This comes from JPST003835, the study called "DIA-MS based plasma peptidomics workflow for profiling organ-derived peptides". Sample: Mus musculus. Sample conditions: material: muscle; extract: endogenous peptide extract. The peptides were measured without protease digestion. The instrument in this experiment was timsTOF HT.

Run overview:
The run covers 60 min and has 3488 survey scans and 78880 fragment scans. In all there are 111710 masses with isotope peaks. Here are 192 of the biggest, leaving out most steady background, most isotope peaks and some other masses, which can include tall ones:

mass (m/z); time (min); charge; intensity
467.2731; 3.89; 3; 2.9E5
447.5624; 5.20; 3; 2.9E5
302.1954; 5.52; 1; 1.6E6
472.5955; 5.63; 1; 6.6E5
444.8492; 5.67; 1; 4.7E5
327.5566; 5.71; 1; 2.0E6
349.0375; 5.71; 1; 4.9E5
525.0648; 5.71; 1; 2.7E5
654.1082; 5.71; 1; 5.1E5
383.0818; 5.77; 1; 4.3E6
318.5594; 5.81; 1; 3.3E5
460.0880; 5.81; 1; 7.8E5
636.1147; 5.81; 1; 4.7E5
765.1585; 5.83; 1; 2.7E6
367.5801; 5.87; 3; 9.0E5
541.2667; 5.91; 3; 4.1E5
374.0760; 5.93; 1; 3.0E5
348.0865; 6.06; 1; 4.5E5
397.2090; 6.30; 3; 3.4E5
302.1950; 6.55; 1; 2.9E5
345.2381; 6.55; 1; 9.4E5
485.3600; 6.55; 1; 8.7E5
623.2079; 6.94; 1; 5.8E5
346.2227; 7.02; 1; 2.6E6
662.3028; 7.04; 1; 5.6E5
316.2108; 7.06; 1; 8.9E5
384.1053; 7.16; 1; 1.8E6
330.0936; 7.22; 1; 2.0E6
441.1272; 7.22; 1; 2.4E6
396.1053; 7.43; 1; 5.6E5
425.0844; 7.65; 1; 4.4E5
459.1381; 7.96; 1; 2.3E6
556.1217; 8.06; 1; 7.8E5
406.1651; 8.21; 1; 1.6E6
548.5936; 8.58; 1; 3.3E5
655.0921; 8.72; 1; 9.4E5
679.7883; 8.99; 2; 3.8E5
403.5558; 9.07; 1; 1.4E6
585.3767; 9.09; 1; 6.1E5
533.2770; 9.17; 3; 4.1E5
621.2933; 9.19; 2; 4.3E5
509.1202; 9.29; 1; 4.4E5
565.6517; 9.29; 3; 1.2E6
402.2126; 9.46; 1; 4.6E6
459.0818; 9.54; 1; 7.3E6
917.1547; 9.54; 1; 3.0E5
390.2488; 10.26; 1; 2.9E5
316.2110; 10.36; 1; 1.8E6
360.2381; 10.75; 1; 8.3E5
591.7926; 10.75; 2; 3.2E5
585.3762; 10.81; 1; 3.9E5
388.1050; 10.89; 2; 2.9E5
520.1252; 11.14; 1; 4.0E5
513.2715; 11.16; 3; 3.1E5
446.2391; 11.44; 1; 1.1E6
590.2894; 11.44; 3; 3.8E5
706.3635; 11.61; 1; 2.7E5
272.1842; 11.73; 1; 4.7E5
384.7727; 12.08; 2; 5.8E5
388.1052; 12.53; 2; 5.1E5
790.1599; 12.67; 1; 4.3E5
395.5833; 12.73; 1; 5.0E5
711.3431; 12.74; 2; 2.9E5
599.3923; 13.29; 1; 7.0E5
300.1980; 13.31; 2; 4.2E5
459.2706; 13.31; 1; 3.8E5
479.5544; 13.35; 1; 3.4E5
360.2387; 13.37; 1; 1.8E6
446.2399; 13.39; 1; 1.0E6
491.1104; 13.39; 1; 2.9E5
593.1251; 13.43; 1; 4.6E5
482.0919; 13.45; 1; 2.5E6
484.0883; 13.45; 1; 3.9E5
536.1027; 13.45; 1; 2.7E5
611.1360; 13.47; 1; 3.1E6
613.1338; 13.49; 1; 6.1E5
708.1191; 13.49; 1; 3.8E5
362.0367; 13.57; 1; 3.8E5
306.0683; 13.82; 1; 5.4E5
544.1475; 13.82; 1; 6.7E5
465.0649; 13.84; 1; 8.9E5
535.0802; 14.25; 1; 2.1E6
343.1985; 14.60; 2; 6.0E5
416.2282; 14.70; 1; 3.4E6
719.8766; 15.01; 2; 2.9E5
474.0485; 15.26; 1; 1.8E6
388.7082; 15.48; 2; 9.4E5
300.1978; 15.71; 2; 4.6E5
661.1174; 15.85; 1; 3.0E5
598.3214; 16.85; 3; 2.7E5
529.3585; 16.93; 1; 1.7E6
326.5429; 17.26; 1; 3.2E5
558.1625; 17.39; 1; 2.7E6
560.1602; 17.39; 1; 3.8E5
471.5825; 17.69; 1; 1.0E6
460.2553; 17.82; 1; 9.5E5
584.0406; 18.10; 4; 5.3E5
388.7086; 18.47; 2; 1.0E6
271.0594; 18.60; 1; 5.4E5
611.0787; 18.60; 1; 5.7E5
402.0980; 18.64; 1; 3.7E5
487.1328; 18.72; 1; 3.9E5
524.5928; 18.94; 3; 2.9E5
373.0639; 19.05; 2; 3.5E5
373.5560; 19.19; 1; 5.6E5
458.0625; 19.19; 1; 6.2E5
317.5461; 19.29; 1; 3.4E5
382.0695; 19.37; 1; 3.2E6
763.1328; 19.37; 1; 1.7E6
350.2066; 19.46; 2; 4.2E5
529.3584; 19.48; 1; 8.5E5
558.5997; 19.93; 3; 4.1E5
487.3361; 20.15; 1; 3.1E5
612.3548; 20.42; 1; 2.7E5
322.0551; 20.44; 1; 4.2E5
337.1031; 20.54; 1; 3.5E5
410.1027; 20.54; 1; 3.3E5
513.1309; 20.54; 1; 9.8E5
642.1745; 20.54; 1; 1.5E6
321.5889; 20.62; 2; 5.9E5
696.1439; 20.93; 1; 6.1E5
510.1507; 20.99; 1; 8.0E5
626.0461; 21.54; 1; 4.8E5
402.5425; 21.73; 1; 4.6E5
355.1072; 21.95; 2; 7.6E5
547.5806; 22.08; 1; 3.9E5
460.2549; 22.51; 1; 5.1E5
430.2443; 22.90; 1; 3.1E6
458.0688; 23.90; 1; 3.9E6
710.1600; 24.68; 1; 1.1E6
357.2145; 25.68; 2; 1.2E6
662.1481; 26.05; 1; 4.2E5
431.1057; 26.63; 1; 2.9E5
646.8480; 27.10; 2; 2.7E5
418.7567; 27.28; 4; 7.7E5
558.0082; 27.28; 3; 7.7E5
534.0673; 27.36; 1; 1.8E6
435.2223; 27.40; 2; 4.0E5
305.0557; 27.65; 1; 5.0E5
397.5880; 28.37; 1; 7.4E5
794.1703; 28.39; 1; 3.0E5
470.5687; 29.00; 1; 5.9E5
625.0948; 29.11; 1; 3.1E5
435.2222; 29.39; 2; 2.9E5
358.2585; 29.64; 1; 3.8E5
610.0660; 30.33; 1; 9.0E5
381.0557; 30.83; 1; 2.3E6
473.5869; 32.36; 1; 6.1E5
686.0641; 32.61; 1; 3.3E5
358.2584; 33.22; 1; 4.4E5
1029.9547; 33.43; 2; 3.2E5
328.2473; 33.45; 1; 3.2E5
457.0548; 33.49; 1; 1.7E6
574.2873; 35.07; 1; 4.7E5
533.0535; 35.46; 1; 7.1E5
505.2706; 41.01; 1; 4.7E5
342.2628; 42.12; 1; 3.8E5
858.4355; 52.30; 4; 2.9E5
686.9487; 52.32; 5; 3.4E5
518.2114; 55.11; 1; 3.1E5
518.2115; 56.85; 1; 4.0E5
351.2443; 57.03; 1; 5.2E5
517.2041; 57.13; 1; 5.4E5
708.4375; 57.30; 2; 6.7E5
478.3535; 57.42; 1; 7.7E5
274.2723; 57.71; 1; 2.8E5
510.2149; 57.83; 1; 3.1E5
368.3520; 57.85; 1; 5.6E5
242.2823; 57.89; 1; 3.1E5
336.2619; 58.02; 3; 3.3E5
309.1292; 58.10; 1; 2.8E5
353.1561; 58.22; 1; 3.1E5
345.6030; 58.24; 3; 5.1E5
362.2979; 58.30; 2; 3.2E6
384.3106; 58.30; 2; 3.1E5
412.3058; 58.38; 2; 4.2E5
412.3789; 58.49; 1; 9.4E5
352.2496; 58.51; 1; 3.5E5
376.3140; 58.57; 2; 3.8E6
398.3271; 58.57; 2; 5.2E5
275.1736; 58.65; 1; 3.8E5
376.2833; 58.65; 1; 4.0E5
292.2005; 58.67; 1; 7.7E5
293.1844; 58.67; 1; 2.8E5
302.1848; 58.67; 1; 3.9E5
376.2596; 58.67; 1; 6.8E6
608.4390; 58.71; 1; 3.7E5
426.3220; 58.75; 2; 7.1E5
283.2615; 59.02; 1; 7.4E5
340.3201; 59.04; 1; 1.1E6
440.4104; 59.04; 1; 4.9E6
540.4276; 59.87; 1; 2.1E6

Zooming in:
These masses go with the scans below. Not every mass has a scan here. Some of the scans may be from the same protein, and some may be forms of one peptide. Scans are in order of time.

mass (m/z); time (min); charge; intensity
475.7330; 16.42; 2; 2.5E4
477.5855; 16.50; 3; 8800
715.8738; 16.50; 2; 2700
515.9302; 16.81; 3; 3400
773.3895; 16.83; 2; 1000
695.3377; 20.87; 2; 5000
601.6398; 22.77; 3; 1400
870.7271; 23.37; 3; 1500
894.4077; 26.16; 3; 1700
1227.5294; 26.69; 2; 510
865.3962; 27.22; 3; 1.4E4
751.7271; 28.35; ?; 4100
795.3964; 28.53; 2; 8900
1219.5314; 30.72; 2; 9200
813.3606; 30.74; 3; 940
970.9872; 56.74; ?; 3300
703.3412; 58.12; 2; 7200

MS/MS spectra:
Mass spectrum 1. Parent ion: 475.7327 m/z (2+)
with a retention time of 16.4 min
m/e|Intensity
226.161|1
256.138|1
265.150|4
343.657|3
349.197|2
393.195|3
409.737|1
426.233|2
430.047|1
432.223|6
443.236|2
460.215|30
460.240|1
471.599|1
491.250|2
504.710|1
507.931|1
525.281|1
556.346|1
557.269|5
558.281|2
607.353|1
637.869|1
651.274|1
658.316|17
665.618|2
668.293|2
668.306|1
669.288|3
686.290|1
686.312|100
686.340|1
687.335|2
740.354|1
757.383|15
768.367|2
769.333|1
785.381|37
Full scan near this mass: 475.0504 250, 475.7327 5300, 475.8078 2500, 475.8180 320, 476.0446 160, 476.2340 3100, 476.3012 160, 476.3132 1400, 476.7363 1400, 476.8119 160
Explained peaks:
  265.150 y2 +VF
  491.250 y4 +PE
  460.215 b4
  557.269 b5 +P
  686.312 b6 +E
  343.657 b6²⁺
  785.381 b7 +V
  393.195 b7²⁺
  668.306 b6-H2O
  669.288 b6-NH3
  432.223 a4
  658.316 a6
  757.383 a7
Peptide: RSSEPEVF (secure, 98%)
Source protein: Seminal vesicle secretory protein 4 (Svs4, P18419)

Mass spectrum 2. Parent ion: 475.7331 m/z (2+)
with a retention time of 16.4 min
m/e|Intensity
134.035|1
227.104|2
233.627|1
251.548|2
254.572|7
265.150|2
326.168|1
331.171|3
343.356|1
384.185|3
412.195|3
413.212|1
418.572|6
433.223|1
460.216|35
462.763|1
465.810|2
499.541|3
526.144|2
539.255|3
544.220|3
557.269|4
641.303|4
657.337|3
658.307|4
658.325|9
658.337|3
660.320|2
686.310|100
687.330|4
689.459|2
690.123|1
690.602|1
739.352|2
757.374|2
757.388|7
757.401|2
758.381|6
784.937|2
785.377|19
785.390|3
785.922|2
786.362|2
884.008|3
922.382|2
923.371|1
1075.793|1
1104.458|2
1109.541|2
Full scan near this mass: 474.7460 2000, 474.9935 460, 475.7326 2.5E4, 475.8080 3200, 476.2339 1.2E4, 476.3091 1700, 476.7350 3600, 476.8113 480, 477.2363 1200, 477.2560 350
The same precursor as scan 1 and at about the same time. The peaks in common include that scan's b4, b5, b6, b7 and y2.
Explained peaks:
  265.150 y2 +VF
  331.171 b3 +RSS
  460.216 b4 +E
  557.269 b5 +P
  686.310 b6 +E
  785.377 b7 +V
  539.255 b5-H2O
  384.185 b7-H2O²⁺
  757.388 a7
  227.104 int. EP
  326.168 int. PEV
Peptide: RSSEPEVF (secure, 98%)
Source protein: Seminal vesicle secretory protein 4 (Svs4, P18419)

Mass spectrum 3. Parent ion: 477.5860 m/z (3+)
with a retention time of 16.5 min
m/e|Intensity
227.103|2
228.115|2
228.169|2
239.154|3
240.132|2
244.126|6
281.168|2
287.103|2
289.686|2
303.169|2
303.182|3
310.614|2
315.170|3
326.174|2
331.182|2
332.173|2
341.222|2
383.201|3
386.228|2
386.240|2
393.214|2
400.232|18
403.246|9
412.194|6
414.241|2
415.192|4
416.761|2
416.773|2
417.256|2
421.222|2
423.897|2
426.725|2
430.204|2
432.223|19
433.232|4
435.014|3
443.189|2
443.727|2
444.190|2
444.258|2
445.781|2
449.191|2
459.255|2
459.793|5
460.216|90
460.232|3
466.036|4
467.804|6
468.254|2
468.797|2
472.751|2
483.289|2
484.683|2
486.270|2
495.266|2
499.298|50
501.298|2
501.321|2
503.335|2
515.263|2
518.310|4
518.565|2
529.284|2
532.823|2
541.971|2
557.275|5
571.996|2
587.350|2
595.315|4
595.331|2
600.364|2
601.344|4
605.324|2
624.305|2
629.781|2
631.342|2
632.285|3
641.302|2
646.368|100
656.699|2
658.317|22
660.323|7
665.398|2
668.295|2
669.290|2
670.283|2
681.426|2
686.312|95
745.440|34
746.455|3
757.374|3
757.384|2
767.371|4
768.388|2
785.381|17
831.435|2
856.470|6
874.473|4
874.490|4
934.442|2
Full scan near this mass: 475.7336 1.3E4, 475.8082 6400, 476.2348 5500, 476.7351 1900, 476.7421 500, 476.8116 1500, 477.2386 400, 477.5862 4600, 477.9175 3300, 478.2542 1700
Relative to scan 2, this peptide measures about 480.28 Da heavier. Recurring here: scan 2's b4, b5, b6 and b7. Shifted by that mass: that scan's y2 to 745.440 (y6 here).
Explained peaks:
  400.232 y3 +RPQ
  499.298 y4 +V
  646.368 y5 +F
  745.440 y6 +V
  874.473 y7 +E
  486.270 y8²⁺ +P
  460.216 b4
  557.275 b5 +P
  686.312 b6 +E
  785.381 b7 +V
  227.103 y2-NH3
  383.201 y3-NH3
  856.470 y7-H2O
  443.189 b4-NH3
  668.295 b6-H2O
  669.290 b6-NH3
  767.371 b7-H2O
  303.182 a3
  432.223 a4
  658.317 a6
  757.384 a7
  326.174 int. PEV
  403.246 int. FVR
Peptide: RSSEPEVFVRPQ (secure, 99%)
Source protein: Seminal vesicle secretory protein 4 (Svs4, P18419)

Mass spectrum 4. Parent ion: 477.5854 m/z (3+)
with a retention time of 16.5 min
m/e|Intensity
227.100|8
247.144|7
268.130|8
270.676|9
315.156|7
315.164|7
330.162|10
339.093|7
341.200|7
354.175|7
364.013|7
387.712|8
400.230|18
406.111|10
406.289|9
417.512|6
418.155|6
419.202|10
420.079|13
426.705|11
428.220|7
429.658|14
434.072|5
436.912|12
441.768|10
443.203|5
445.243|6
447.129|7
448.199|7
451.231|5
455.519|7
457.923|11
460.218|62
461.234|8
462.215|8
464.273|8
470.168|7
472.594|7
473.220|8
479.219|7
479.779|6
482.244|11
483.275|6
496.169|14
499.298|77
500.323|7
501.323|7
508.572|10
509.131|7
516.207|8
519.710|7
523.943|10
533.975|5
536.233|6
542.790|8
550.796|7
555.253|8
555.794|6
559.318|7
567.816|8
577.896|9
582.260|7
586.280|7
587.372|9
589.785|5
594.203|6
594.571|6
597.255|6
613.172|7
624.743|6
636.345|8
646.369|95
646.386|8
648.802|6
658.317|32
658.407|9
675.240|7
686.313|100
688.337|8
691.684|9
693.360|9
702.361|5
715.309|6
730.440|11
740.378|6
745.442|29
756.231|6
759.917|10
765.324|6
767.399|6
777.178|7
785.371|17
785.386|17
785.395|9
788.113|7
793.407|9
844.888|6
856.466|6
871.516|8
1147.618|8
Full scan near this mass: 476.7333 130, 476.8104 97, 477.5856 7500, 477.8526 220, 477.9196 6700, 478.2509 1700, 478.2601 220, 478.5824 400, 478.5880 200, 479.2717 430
Same precursor as scan 3 and at about the same time. Recurring here: that scan's b4, b6, b7, y3, y4, y5 and y6.
Explained peaks:
  400.230 y3 +RPQ
  499.298 y4 +V
  646.369 y5 +F
  745.442 y6 +V
  550.796 y9²⁺ +EPE
  460.218 b4
  686.313 b6 +PE
  785.386 b7 +V
  227.100 y2-NH3
  856.466 y7-H2O
  658.317 a6
Peptide: RSSEPEVFVRPQ (secure, 99%)
Source protein: Seminal vesicle secretory protein 4 (Svs4, P18419)

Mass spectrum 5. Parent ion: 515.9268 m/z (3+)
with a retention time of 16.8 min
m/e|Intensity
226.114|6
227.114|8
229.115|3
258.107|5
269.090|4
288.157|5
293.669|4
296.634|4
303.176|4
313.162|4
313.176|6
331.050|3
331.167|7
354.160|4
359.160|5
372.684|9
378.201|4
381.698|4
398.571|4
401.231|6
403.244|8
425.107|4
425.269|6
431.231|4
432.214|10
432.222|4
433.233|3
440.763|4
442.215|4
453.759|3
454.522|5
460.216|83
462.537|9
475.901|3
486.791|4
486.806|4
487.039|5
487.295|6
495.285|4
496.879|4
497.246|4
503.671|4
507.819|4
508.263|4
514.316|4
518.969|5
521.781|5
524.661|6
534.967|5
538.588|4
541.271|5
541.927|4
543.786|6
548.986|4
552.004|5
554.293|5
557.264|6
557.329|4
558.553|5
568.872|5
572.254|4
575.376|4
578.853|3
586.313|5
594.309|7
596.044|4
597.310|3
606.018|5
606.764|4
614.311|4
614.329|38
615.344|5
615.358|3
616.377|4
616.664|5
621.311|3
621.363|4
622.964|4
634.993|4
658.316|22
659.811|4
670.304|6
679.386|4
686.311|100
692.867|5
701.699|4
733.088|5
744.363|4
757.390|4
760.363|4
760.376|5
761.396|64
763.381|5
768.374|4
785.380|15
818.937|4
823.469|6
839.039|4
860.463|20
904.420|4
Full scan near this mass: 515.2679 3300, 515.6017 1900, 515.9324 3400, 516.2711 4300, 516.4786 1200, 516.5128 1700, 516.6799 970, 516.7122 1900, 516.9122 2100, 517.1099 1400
Compared with scan 3, the neutral mass is about 115.02 Da heavier. The peaks in common include scan 3's b4, b5, b6 and b7. Moved by the same mass, divided by the ion's charge: scan 3's y4 to 614.329 (y5 here), y5 to 761.396 (y6 here), y6 to 860.463 (y7 here), y8²⁺ to 543.786 (y9²⁺ here).
Explained peaks:
  359.160 y3 +PQD
  614.329 y5 +VR
  761.396 y6 +F
  860.463 y7 +V
  543.786 y9²⁺ +PE
  331.167 b3 +RSS
  460.216 b4 +E
  557.264 b5 +P
  686.311 b6 +E
  785.380 b7 +V
  594.309 b10²⁺ +FVR
  497.246 y4-H2O
  597.310 y5-NH3
  744.363 y6-NH3
  372.684 y6-NH3²⁺
  227.114 b2-NH3
  313.162 b3-H2O
  303.176 a3
  432.222 a4
  658.316 a6
  757.390 a7
  403.244 int. FVR
Peptide: RSSEPEVFVRPQD (secure, 99%)
Source protein: Seminal vesicle secretory protein 4 (Svs4, P18419)

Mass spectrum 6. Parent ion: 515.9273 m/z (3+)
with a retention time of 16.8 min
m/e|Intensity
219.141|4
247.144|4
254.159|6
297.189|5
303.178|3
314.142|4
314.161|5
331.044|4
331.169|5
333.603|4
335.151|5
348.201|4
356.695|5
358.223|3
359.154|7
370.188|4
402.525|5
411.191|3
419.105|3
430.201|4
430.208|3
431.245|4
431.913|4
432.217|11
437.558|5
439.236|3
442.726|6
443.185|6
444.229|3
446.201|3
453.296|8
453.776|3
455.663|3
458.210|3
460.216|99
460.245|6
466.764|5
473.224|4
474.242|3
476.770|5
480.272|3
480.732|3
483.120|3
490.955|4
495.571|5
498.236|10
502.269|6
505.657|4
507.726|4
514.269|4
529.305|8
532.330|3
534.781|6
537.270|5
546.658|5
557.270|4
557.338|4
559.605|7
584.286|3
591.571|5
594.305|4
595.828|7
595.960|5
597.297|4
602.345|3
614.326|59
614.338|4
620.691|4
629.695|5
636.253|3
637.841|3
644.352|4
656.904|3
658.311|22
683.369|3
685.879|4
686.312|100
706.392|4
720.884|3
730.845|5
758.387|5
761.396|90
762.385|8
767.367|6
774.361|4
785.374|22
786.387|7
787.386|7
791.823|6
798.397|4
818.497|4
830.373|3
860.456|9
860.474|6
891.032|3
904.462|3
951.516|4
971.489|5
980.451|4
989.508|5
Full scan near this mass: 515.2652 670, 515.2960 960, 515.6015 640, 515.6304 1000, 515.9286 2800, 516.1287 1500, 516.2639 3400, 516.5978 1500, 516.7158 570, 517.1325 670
Same precursor as scan 5 and at about the same time. Shared peaks include that scan's b5, b6, b7, b10²⁺, y3, y5, y6 and y7.
Explained peaks:
  359.154 y3 +PQD
  614.326 y5 +VR
  761.396 y6 +F
  860.456 y7 +V
  989.508 y8 +E
  331.169 b3 +RSS
  460.216 b4 +E
  557.270 b5 +P
  686.312 b6 +E
  785.374 b7 +V
  594.305 b10²⁺ +FVR
  498.236 y4-NH3
  597.297 y5-NH3
  971.489 y8-H2O
  534.781 y9-H2O²⁺
  314.142 b3-NH3
  443.185 b4-NH3
  335.151 b6-NH3²⁺
  767.367 b7-H2O
  458.210 b8-NH3²⁺
  303.178 a3
  432.217 a4
  658.311 a6
  247.144 int. VF
  254.159 int. RP
Peptide: RSSEPEVFVRPQD (secure, 99%)
Source protein: Seminal vesicle secretory protein 4 (Svs4, P18419)

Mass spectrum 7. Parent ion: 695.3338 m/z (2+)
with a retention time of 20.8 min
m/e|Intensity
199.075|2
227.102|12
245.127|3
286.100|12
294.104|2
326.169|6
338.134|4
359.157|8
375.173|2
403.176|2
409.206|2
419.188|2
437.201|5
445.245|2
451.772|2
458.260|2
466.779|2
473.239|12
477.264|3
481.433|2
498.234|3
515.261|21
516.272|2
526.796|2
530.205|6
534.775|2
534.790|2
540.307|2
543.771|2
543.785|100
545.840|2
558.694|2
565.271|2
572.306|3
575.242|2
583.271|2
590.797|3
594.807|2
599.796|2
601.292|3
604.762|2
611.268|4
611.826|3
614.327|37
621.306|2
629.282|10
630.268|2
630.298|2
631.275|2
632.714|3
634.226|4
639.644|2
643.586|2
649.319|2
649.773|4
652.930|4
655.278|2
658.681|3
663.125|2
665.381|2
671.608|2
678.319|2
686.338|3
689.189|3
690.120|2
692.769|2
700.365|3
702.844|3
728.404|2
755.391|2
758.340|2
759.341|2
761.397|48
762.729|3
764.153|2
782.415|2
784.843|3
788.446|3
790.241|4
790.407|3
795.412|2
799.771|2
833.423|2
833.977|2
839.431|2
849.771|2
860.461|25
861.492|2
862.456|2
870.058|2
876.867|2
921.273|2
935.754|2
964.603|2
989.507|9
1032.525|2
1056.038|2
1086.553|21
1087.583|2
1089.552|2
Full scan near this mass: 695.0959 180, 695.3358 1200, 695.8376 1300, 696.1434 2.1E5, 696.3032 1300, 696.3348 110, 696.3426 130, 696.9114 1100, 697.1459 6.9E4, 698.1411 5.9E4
Relative to scan 5, the neutral mass is about 156.11 Da lighter. Shared peaks include scan 5's y3, y5, y6, y7 and y9²⁺. Moved by the same mass: scan 5's b6 to 530.205 (b5 here), b7 to 629.282 (b6 here).
Explained peaks:
  359.157 y3 +PQD
  515.261 y4 +R
  614.327 y5 +V
  761.397 y6 +F
  860.461 y7 +V
  989.507 y8 +E
  1086.553 y9 +P
  543.785 y9²⁺
  530.205 b5
  629.282 b6 +V
  498.234 y4-NH3
  534.775 y9-H2O²⁺
  599.796 y10-NH3²⁺
  286.100 b3-H2O
  611.268 b6-H2O
  758.340 b7-H2O
  686.338 parent-H2O²⁺
  227.102 int. EP
  326.169 int. PEV
  473.239 int. PEVF
  572.306 int. PEVFV
Peptide: SSEPEVFVRPQD (secure, 99%)
Source protein: Seminal vesicle secretory protein 4 (Svs4, P18419)

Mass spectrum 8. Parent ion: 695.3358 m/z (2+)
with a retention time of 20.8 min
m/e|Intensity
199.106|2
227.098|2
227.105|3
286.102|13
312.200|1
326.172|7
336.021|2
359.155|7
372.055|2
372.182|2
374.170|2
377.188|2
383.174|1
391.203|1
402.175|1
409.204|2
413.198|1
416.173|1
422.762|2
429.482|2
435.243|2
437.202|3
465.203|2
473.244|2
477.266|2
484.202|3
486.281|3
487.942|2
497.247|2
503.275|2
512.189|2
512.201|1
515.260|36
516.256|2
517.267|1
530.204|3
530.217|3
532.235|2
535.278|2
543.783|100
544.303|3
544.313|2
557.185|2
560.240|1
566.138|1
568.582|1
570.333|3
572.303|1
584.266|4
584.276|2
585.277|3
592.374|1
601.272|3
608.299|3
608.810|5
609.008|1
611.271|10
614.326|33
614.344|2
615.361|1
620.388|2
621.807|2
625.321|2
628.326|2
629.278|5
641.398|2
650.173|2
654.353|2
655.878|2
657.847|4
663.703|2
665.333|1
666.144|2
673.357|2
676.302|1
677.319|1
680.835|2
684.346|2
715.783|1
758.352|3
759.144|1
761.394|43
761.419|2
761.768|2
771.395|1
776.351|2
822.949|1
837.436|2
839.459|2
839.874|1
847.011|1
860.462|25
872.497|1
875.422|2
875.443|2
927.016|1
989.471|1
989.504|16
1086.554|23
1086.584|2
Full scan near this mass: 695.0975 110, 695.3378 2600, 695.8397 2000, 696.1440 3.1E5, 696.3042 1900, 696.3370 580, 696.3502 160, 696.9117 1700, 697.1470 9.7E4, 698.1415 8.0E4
The same precursor as scan 7 and at about the same time. Recurring here: scan 7's y3, y4, y5, y6, y7, y8, y9 and y9²⁺.
Explained peaks:
  359.155 y3 +PQD
  515.260 y4 +R
  614.326 y5 +V
  761.394 y6 +F
  860.462 y7 +V
  989.504 y8 +E
  1086.554 y9 +P
  543.783 y9²⁺
  608.299 y10²⁺ +E
  530.204 b5
  629.278 b6 +V
  776.351 b7 +F
  875.422 b8 +V
  516.256 b9²⁺ +R
  497.247 y4-H2O
  535.278 y9-NH3²⁺
  286.102 b3-H2O
  512.201 b5-H2O
  611.271 b6-H2O
  199.106 int. EP-CO
  227.105 int. EP
  326.172 int. PEV
Peptide: SSEPEVFVRPQD (secure, 99%)
Source protein: Seminal vesicle secretory protein 4 (Svs4, P18419)

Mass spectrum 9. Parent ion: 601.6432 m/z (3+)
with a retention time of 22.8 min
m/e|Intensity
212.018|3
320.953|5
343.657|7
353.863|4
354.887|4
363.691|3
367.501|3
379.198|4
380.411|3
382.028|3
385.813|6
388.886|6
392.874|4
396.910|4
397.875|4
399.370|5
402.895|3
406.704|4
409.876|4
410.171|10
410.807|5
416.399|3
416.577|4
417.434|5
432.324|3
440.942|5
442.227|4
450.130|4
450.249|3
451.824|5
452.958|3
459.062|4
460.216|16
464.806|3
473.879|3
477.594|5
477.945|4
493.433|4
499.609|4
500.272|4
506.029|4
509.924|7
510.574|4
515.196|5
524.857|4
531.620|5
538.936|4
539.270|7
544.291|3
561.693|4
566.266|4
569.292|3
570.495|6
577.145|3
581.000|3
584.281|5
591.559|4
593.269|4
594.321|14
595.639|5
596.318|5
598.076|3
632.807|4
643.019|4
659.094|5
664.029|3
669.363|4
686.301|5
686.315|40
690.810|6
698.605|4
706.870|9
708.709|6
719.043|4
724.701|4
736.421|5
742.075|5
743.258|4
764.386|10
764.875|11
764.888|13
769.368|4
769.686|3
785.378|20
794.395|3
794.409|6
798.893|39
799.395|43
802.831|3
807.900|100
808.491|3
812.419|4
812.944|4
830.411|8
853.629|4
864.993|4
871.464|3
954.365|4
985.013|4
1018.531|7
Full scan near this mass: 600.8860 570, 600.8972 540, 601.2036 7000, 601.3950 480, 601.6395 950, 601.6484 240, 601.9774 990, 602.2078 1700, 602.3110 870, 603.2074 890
Relative to scan 6, the neutral mass is about 257.15 Da heavier. Recurring here: scan 6's b4, b6 and b7. Shifted by that mass: that scan's y5 to 871.464 (y8 here), y6 to 1018.531 (y9 here).
Explained peaks:
  871.464 y8
  1018.531 y9 +F
  460.216 b4
  686.315 b6 +PE
  343.657 b6²⁺
  785.378 b7 +V
  594.321 b10²⁺ +FVR
  706.870 b12²⁺ +PQ
  764.386 b13²⁺ +D
  807.900 b14²⁺ +S
  798.893 b14-H2O²⁺
  799.395 b14-NH3²⁺
  595.639 parent-H2O³⁺
  764.888 b13²⁺ isotope
Peptide: RSSEPEVFVRPQDSIG (secure, 99%)
Source protein: Seminal vesicle secretory protein 4 (Svs4, P18419)

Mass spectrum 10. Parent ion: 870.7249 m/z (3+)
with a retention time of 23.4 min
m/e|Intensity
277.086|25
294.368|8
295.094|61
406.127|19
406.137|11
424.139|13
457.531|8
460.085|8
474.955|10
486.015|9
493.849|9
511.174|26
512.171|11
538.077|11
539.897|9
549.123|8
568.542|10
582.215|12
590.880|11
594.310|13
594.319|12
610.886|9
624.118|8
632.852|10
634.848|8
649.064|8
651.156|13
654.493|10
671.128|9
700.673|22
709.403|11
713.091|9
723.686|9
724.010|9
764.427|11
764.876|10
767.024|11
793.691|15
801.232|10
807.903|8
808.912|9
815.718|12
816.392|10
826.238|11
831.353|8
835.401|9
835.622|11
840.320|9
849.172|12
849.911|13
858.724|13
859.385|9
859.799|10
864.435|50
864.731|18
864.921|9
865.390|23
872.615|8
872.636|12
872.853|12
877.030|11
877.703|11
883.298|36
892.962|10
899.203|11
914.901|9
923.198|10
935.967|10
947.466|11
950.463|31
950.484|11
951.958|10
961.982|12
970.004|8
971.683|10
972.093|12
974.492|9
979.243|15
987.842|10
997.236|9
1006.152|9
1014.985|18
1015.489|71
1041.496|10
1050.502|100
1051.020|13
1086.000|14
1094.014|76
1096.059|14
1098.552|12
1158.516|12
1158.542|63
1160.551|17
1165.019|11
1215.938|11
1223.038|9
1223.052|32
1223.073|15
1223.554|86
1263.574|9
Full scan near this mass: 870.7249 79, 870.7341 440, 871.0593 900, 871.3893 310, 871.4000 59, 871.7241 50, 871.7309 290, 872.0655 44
Explained peaks:
  295.094 y2 +EM(ox)
  424.139 y3 +E
  511.174 y4 +S
  582.215 y5 +A
  883.298 y8 +GDE
  594.310 b10²⁺
  807.903 b14²⁺
  864.435 b15²⁺ +I
  892.962 b16²⁺ +G
  950.463 b17²⁺ +D
  1014.985 b18²⁺ +E
  1050.502 b19²⁺ +A
  1094.014 b20²⁺ +S
  1158.542 b21²⁺ +E
  1223.052 b22²⁺ +E
  277.086 y2-H2O
  406.127 y3-H2O
  831.353 y15-NH3²⁺
  1041.496 b19-H2O²⁺
  864.731 parent-H2O³⁺
  1223.554 b22²⁺ isotope
Peptide: RSSEPEVFVRPQDSIGDEASEEM(ox) (probable, 90%)
Source protein: Seminal vesicle secretory protein 4 (Svs4, P18419)

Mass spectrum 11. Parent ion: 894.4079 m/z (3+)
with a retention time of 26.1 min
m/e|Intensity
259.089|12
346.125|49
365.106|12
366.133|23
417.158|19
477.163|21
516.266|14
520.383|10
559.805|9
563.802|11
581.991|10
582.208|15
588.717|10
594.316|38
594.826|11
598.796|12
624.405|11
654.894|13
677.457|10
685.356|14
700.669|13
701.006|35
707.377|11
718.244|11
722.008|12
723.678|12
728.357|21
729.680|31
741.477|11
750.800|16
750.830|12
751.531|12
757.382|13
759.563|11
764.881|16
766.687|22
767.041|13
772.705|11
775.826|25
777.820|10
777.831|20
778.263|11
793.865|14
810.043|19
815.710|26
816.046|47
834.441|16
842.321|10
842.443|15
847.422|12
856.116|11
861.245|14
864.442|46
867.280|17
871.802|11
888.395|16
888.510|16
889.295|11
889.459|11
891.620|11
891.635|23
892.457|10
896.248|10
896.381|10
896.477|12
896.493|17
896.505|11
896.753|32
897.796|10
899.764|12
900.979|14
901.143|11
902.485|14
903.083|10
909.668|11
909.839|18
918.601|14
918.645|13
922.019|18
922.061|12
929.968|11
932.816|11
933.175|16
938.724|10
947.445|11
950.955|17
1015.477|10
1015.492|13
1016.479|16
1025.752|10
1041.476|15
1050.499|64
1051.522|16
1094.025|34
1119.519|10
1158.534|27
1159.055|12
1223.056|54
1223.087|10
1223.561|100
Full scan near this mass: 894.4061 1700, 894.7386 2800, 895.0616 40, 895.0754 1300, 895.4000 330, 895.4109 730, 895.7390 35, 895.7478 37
Relative to scan 10, this peptide measures about 71.05 Da heavier. The peaks in common include scan 10's b10²⁺, b15²⁺, b19²⁺, b20²⁺, b21²⁺ and b22²⁺. Shifted by that mass: that scan's y2 to 366.133 (y3 here).
Explained peaks:
  366.133 y3 +EMS
  582.208 y5 +SE
  516.266 b9²⁺
  594.316 b10²⁺ +R
  864.442 b15²⁺
  1050.499 b19²⁺
  1094.025 b20²⁺ +S
  1158.534 b21²⁺ +E
  1223.056 b22²⁺ +E
  477.163 y4-H2O
  888.395 parent-H2O³⁺
  346.125 int. SEE
  1223.561 b22²⁺ isotope
Peptide: RSSEPEVFVRPQDSIGDEASEEMS (probable, 90%)
Source protein: Seminal vesicle secretory protein 4 (Svs4, P18419)

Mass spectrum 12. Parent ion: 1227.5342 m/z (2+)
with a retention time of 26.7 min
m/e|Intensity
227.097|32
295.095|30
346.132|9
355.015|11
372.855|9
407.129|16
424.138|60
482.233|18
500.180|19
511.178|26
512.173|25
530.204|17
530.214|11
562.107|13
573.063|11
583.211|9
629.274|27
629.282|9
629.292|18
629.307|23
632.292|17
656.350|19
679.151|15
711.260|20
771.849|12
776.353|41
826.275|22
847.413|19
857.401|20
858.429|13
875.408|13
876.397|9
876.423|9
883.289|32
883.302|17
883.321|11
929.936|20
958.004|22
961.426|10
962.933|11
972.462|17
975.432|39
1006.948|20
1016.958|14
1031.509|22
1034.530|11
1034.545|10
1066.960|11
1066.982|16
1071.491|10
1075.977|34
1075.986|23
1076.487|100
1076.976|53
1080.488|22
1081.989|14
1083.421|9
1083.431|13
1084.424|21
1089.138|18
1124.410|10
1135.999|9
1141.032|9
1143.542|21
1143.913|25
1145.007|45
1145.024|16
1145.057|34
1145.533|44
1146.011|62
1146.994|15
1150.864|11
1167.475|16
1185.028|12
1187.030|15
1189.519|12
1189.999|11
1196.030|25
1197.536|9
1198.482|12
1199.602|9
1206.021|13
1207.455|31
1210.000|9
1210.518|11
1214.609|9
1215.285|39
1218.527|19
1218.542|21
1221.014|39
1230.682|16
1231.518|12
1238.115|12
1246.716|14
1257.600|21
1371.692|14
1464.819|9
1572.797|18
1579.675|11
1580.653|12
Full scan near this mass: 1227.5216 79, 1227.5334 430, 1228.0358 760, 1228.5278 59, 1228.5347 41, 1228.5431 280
Compared with scan 10, this peptide measures about 156.10 Da lighter. Recurring here: scan 10's y2, y3, y4 and y8. Shifted by that mass, divided by the ion's charge: scan 10's b19²⁺ to 972.462 (b18²⁺ here), b21²⁺ to 1080.488 (b20²⁺ here), b22²⁺ to 1145.007 (b21²⁺ here).
Explained peaks:
  295.095 y2 +EM(ox)
  424.138 y3 +E
  511.178 y4 +S
  711.260 y6 +EA
  826.275 y7 +D
  883.302 y8 +G
  1083.421 y10 +SI
  1579.675 y14
  962.933 y17²⁺ +VFV
  1075.977 y19²⁺ +PE
  530.214 b5
  629.274 b6 +V
  776.353 b7 +F
  875.408 b8 +V
  1031.509 b9 +R
  972.462 b18²⁺
  1080.488 b20²⁺ +SE
  1145.007 b21²⁺ +E
  1066.982 y19-H2O²⁺
  857.401 b8-H2O
  1006.948 b19-H2O²⁺
  1071.491 b20-H2O²⁺
  1135.999 b21-H2O²⁺
  847.413 a8
  1218.527 parent-H2O²⁺
Peptide: SSEPEVFVRPQDSIGDEASEEM(ox) (secure, 99%)
Source protein: Seminal vesicle secretory protein 4 (Svs4, P18419)

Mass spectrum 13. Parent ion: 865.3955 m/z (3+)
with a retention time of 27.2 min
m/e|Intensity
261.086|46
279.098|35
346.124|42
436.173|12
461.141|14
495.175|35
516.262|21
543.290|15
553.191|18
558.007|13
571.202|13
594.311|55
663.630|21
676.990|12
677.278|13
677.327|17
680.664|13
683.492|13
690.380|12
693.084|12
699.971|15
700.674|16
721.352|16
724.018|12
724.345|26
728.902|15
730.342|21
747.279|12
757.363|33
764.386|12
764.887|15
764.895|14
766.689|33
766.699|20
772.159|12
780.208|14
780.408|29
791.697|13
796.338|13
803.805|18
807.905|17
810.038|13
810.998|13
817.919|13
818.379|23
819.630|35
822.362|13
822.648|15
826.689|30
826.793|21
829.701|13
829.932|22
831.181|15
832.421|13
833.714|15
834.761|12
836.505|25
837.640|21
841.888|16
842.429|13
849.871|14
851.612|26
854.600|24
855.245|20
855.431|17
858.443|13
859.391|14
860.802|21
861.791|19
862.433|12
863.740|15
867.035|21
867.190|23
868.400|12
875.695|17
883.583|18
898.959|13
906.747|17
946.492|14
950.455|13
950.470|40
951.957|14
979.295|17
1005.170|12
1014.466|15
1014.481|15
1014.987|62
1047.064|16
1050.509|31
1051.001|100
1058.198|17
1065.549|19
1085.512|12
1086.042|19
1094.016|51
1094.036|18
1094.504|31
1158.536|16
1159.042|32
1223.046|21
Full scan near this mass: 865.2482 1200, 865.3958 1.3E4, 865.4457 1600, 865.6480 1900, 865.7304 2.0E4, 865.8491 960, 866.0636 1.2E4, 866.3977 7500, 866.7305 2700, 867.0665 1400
Compared with scan 10, the neutral mass is about 15.99 Da lighter. Shared peaks include scan 10's b10²⁺, b14²⁺, b17²⁺, b18²⁺, b19²⁺, b20²⁺, b21²⁺ and b22²⁺. Shifted by that mass: that scan's y2 to 279.098, y4 to 495.175.
Explained peaks:
  279.098 y2 +EM
  495.175 y4 +SE
  516.262 b9²⁺
  594.311 b10²⁺ +R
  764.386 b13²⁺ +PQD
  807.905 b14²⁺ +S
  950.470 b17²⁺ +IGD
  1014.987 b18²⁺ +E
  1050.509 b19²⁺ +A
  1094.016 b20²⁺ +S
  1158.536 b21²⁺ +E
  1223.046 b22²⁺ +E
  261.086 y2-H2O
  1014.481 b9-NH3
  855.431 b15-H2O²⁺
  1085.512 b20-NH3²⁺
  859.391 parent-H2O³⁺
  346.124 int. SEE
  764.887 b13²⁺ isotope
  1159.042 b21²⁺ isotope
Peptide: RSSEPEVFVRPQDSIGDEASEEM (probable, 90%)
Source protein: Seminal vesicle secretory protein 4 (Svs4, P18419)

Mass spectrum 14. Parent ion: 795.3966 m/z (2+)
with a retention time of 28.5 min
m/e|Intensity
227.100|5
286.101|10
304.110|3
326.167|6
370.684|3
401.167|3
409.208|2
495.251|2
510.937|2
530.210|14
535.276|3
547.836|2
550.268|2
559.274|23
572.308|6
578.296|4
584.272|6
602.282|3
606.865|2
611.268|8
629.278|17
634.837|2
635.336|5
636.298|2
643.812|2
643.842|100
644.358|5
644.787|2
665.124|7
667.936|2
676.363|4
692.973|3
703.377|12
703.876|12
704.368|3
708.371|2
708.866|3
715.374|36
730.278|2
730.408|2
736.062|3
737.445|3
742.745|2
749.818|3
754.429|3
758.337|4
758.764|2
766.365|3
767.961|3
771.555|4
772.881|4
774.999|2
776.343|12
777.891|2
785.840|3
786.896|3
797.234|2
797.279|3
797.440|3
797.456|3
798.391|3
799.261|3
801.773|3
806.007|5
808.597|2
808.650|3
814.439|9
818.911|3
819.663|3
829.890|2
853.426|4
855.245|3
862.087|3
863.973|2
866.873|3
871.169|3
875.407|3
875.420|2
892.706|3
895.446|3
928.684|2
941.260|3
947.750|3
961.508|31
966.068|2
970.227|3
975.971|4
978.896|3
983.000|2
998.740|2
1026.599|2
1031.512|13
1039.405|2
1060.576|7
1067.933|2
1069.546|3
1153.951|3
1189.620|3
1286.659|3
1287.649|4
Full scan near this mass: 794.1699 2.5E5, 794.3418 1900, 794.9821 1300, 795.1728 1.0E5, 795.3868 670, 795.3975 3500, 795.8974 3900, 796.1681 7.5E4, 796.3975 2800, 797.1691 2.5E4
Against scan 8, the neutral mass is about 200.12 Da heavier. Shared peaks include scan 8's b5, b6, b7 and b8. Shifted by that mass: scan 8's y3 to 559.274 (y5 here), y4 to 715.374 (y6 here), y5 to 814.439 (y7 here), y6 to 961.508 (y8 here), y7 to 1060.576 (y9 here).
Explained peaks:
  559.274 y5
  715.374 y6 +R
  814.439 y7 +V
  961.508 y8 +F
  1060.576 y9 +V
  1189.620 y10 +E
  1286.659 y11 +P
  643.842 y11²⁺
  708.371 y12²⁺ +E
  304.110 b3 +SSE
  401.167 b4 +P
  530.210 b5 +E
  629.278 b6 +V
  776.343 b7 +F
  875.420 b8 +V
  1031.512 b9 +R
  634.837 y11-H2O²⁺
  635.336 y11-NH3²⁺
  286.101 b3-H2O
  611.268 b6-H2O
  758.337 b7-H2O
  227.100 int. EP
  572.308 int. PEVFV
  708.866 y12²⁺ isotope
Peptide: SSEPEVFVRPQDSI (secure, 99%)
Source protein: Seminal vesicle secretory protein 4 (Svs4, P18419)

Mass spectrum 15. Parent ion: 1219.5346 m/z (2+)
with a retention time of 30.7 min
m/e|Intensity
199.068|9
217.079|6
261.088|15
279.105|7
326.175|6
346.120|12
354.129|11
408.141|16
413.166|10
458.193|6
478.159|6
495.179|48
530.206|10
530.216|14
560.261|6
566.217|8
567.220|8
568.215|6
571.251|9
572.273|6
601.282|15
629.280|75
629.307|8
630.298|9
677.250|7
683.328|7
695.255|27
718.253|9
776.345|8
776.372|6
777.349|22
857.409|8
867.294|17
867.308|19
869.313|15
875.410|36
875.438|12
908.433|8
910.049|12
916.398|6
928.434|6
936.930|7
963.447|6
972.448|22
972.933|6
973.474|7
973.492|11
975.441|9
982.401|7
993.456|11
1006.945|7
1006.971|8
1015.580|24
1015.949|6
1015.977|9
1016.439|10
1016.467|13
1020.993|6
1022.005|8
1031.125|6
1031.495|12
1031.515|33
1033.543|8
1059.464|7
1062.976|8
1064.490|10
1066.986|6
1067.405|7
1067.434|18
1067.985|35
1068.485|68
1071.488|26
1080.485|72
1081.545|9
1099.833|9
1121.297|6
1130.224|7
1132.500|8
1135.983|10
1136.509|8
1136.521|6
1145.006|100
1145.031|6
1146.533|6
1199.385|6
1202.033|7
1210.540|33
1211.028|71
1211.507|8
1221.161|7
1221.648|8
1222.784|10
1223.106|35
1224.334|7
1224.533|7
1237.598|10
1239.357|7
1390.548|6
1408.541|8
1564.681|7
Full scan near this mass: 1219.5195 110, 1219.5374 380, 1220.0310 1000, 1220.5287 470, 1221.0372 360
Against scan 12, this peptide measures about 16.00 Da lighter. The peaks in common include scan 12's b5, b6, b7, b8, b9, b18²⁺, b20²⁺ and b21²⁺. Moved by the same mass: that scan's y3 to 408.141, y4 to 495.179, y6 to 695.255, y8 to 867.308, y10 to 1067.434.
Explained peaks:
  279.105 y2 +EM
  408.141 y3 +E
  495.179 y4 +S
  566.217 y5 +A
  695.255 y6 +E
  867.308 y8 +GD
  1067.434 y10 +SI
  1067.985 y19²⁺
  1132.500 y20²⁺ +E
  530.206 b5
  629.280 b6 +V
  776.345 b7 +F
  875.410 b8 +V
  1031.515 b9 +R
  936.930 b17²⁺
  972.448 b18²⁺ +A
  1015.977 b19²⁺ +S
  1080.485 b20²⁺ +E
  1145.006 b21²⁺ +E
  261.088 y2-H2O
  677.250 y6-H2O
  1390.548 y13-NH3
  1059.464 y19-NH3²⁺
  857.409 b8-H2O
  928.434 b17-NH3²⁺
  963.447 b18-H2O²⁺
  1006.971 b19-H2O²⁺
  1071.488 b20-H2O²⁺
  1136.509 b21-NH3²⁺
  601.282 a6
  1210.540 parent-H2O²⁺
  1211.028 parent-NH3²⁺
  1068.485 y19²⁺ isotope
Peptide: SSEPEVFVRPQDSIGDEASEEM (secure, 99%)
Source protein: Seminal vesicle secretory protein 4 (Svs4, P18419)

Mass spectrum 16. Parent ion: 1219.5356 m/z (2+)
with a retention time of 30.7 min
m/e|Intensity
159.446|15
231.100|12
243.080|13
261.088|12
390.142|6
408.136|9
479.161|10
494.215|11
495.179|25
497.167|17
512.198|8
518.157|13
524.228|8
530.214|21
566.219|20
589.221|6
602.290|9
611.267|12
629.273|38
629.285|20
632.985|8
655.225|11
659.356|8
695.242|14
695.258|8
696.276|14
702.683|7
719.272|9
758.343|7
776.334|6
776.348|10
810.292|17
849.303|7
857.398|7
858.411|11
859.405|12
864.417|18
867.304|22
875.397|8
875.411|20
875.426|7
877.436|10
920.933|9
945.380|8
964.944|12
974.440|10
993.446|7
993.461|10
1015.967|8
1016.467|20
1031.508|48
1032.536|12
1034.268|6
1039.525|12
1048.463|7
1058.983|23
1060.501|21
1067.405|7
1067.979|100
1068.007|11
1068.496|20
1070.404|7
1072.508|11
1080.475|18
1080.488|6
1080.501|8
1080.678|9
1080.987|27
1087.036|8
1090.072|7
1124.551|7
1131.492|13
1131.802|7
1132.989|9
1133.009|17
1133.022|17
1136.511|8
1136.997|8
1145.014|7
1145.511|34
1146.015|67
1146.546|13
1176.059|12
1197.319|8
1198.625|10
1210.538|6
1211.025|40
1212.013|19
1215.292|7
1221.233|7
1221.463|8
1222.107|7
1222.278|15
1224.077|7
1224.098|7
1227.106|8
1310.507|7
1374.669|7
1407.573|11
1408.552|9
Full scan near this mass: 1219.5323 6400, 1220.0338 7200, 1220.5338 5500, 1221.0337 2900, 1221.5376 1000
The same precursor as scan 15 and at about the same time. The peaks in common include that scan's b20²⁺, b21²⁺, y3, y4, y5, y6, y8 and y19²⁺.
Explained peaks:
  408.136 y3 +EEM
  495.179 y4 +S
  566.219 y5 +A
  695.258 y6 +E
  810.292 y7 +D
  867.304 y8 +G
  1067.405 y10 +SI
  1310.507 y12 +QD
  1407.573 y13 +P
  1067.979 y19²⁺
  530.214 b5
  629.273 b6 +V
  776.348 b7 +F
  875.411 b8 +V
  1031.508 b9 +R
  1015.967 b19²⁺
  1080.488 b20²⁺ +E
  1145.014 b21²⁺ +E
  261.088 y2-H2O
  849.303 y8-H2O
  1058.983 y19-H2O²⁺
  512.198 b5-H2O
  611.267 b6-H2O
  758.343 b7-H2O
  857.398 b8-H2O
  1136.511 b21-NH3²⁺
  1210.538 parent-H2O²⁺
  1211.025 parent-NH3²⁺
Peptide: SSEPEVFVRPQDSIGDEASEEM (secure, 99%)
Source protein: Seminal vesicle secretory protein 4 (Svs4, P18419)

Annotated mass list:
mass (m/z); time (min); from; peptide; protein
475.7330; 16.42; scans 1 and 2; RSSEPEVF; Svs4
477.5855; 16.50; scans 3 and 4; RSSEPEVFVRPQ; Svs4
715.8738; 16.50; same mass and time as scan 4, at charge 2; RSSEPEVFVRPQ; Svs4
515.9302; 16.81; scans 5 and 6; RSSEPEVFVRPQD; Svs4
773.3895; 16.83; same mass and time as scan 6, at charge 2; RSSEPEVFVRPQD; Svs4
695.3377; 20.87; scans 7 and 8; SSEPEVFVRPQD; Svs4
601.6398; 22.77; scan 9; RSSEPEVFVRPQDSIG; Svs4
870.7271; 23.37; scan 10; RSSEPEVFVRPQDSIGDEASEEM(ox); Svs4
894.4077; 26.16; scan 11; RSSEPEVFVRPQDSIGDEASEEMS; Svs4
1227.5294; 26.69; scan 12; SSEPEVFVRPQDSIGDEASEEM(ox); Svs4
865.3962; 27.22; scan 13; RSSEPEVFVRPQDSIGDEASEEM; Svs4
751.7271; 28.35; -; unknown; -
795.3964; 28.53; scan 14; SSEPEVFVRPQDSI; Svs4
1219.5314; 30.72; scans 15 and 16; SSEPEVFVRPQDSIGDEASEEM; Svs4
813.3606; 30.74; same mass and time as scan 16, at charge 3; SSEPEVFVRPQDSIGDEASEEM; Svs4
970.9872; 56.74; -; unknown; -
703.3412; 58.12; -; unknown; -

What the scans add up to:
- Scans 1, 2, 3, 4, 5, 6, 7, 8, 9, 10, 11, 12, 13, 14, 15 and 16: 9 peptides of Seminal vesicle secretory protein 4 (Svs4, P18419). These scans cover residues 49-72 of its 113 residues.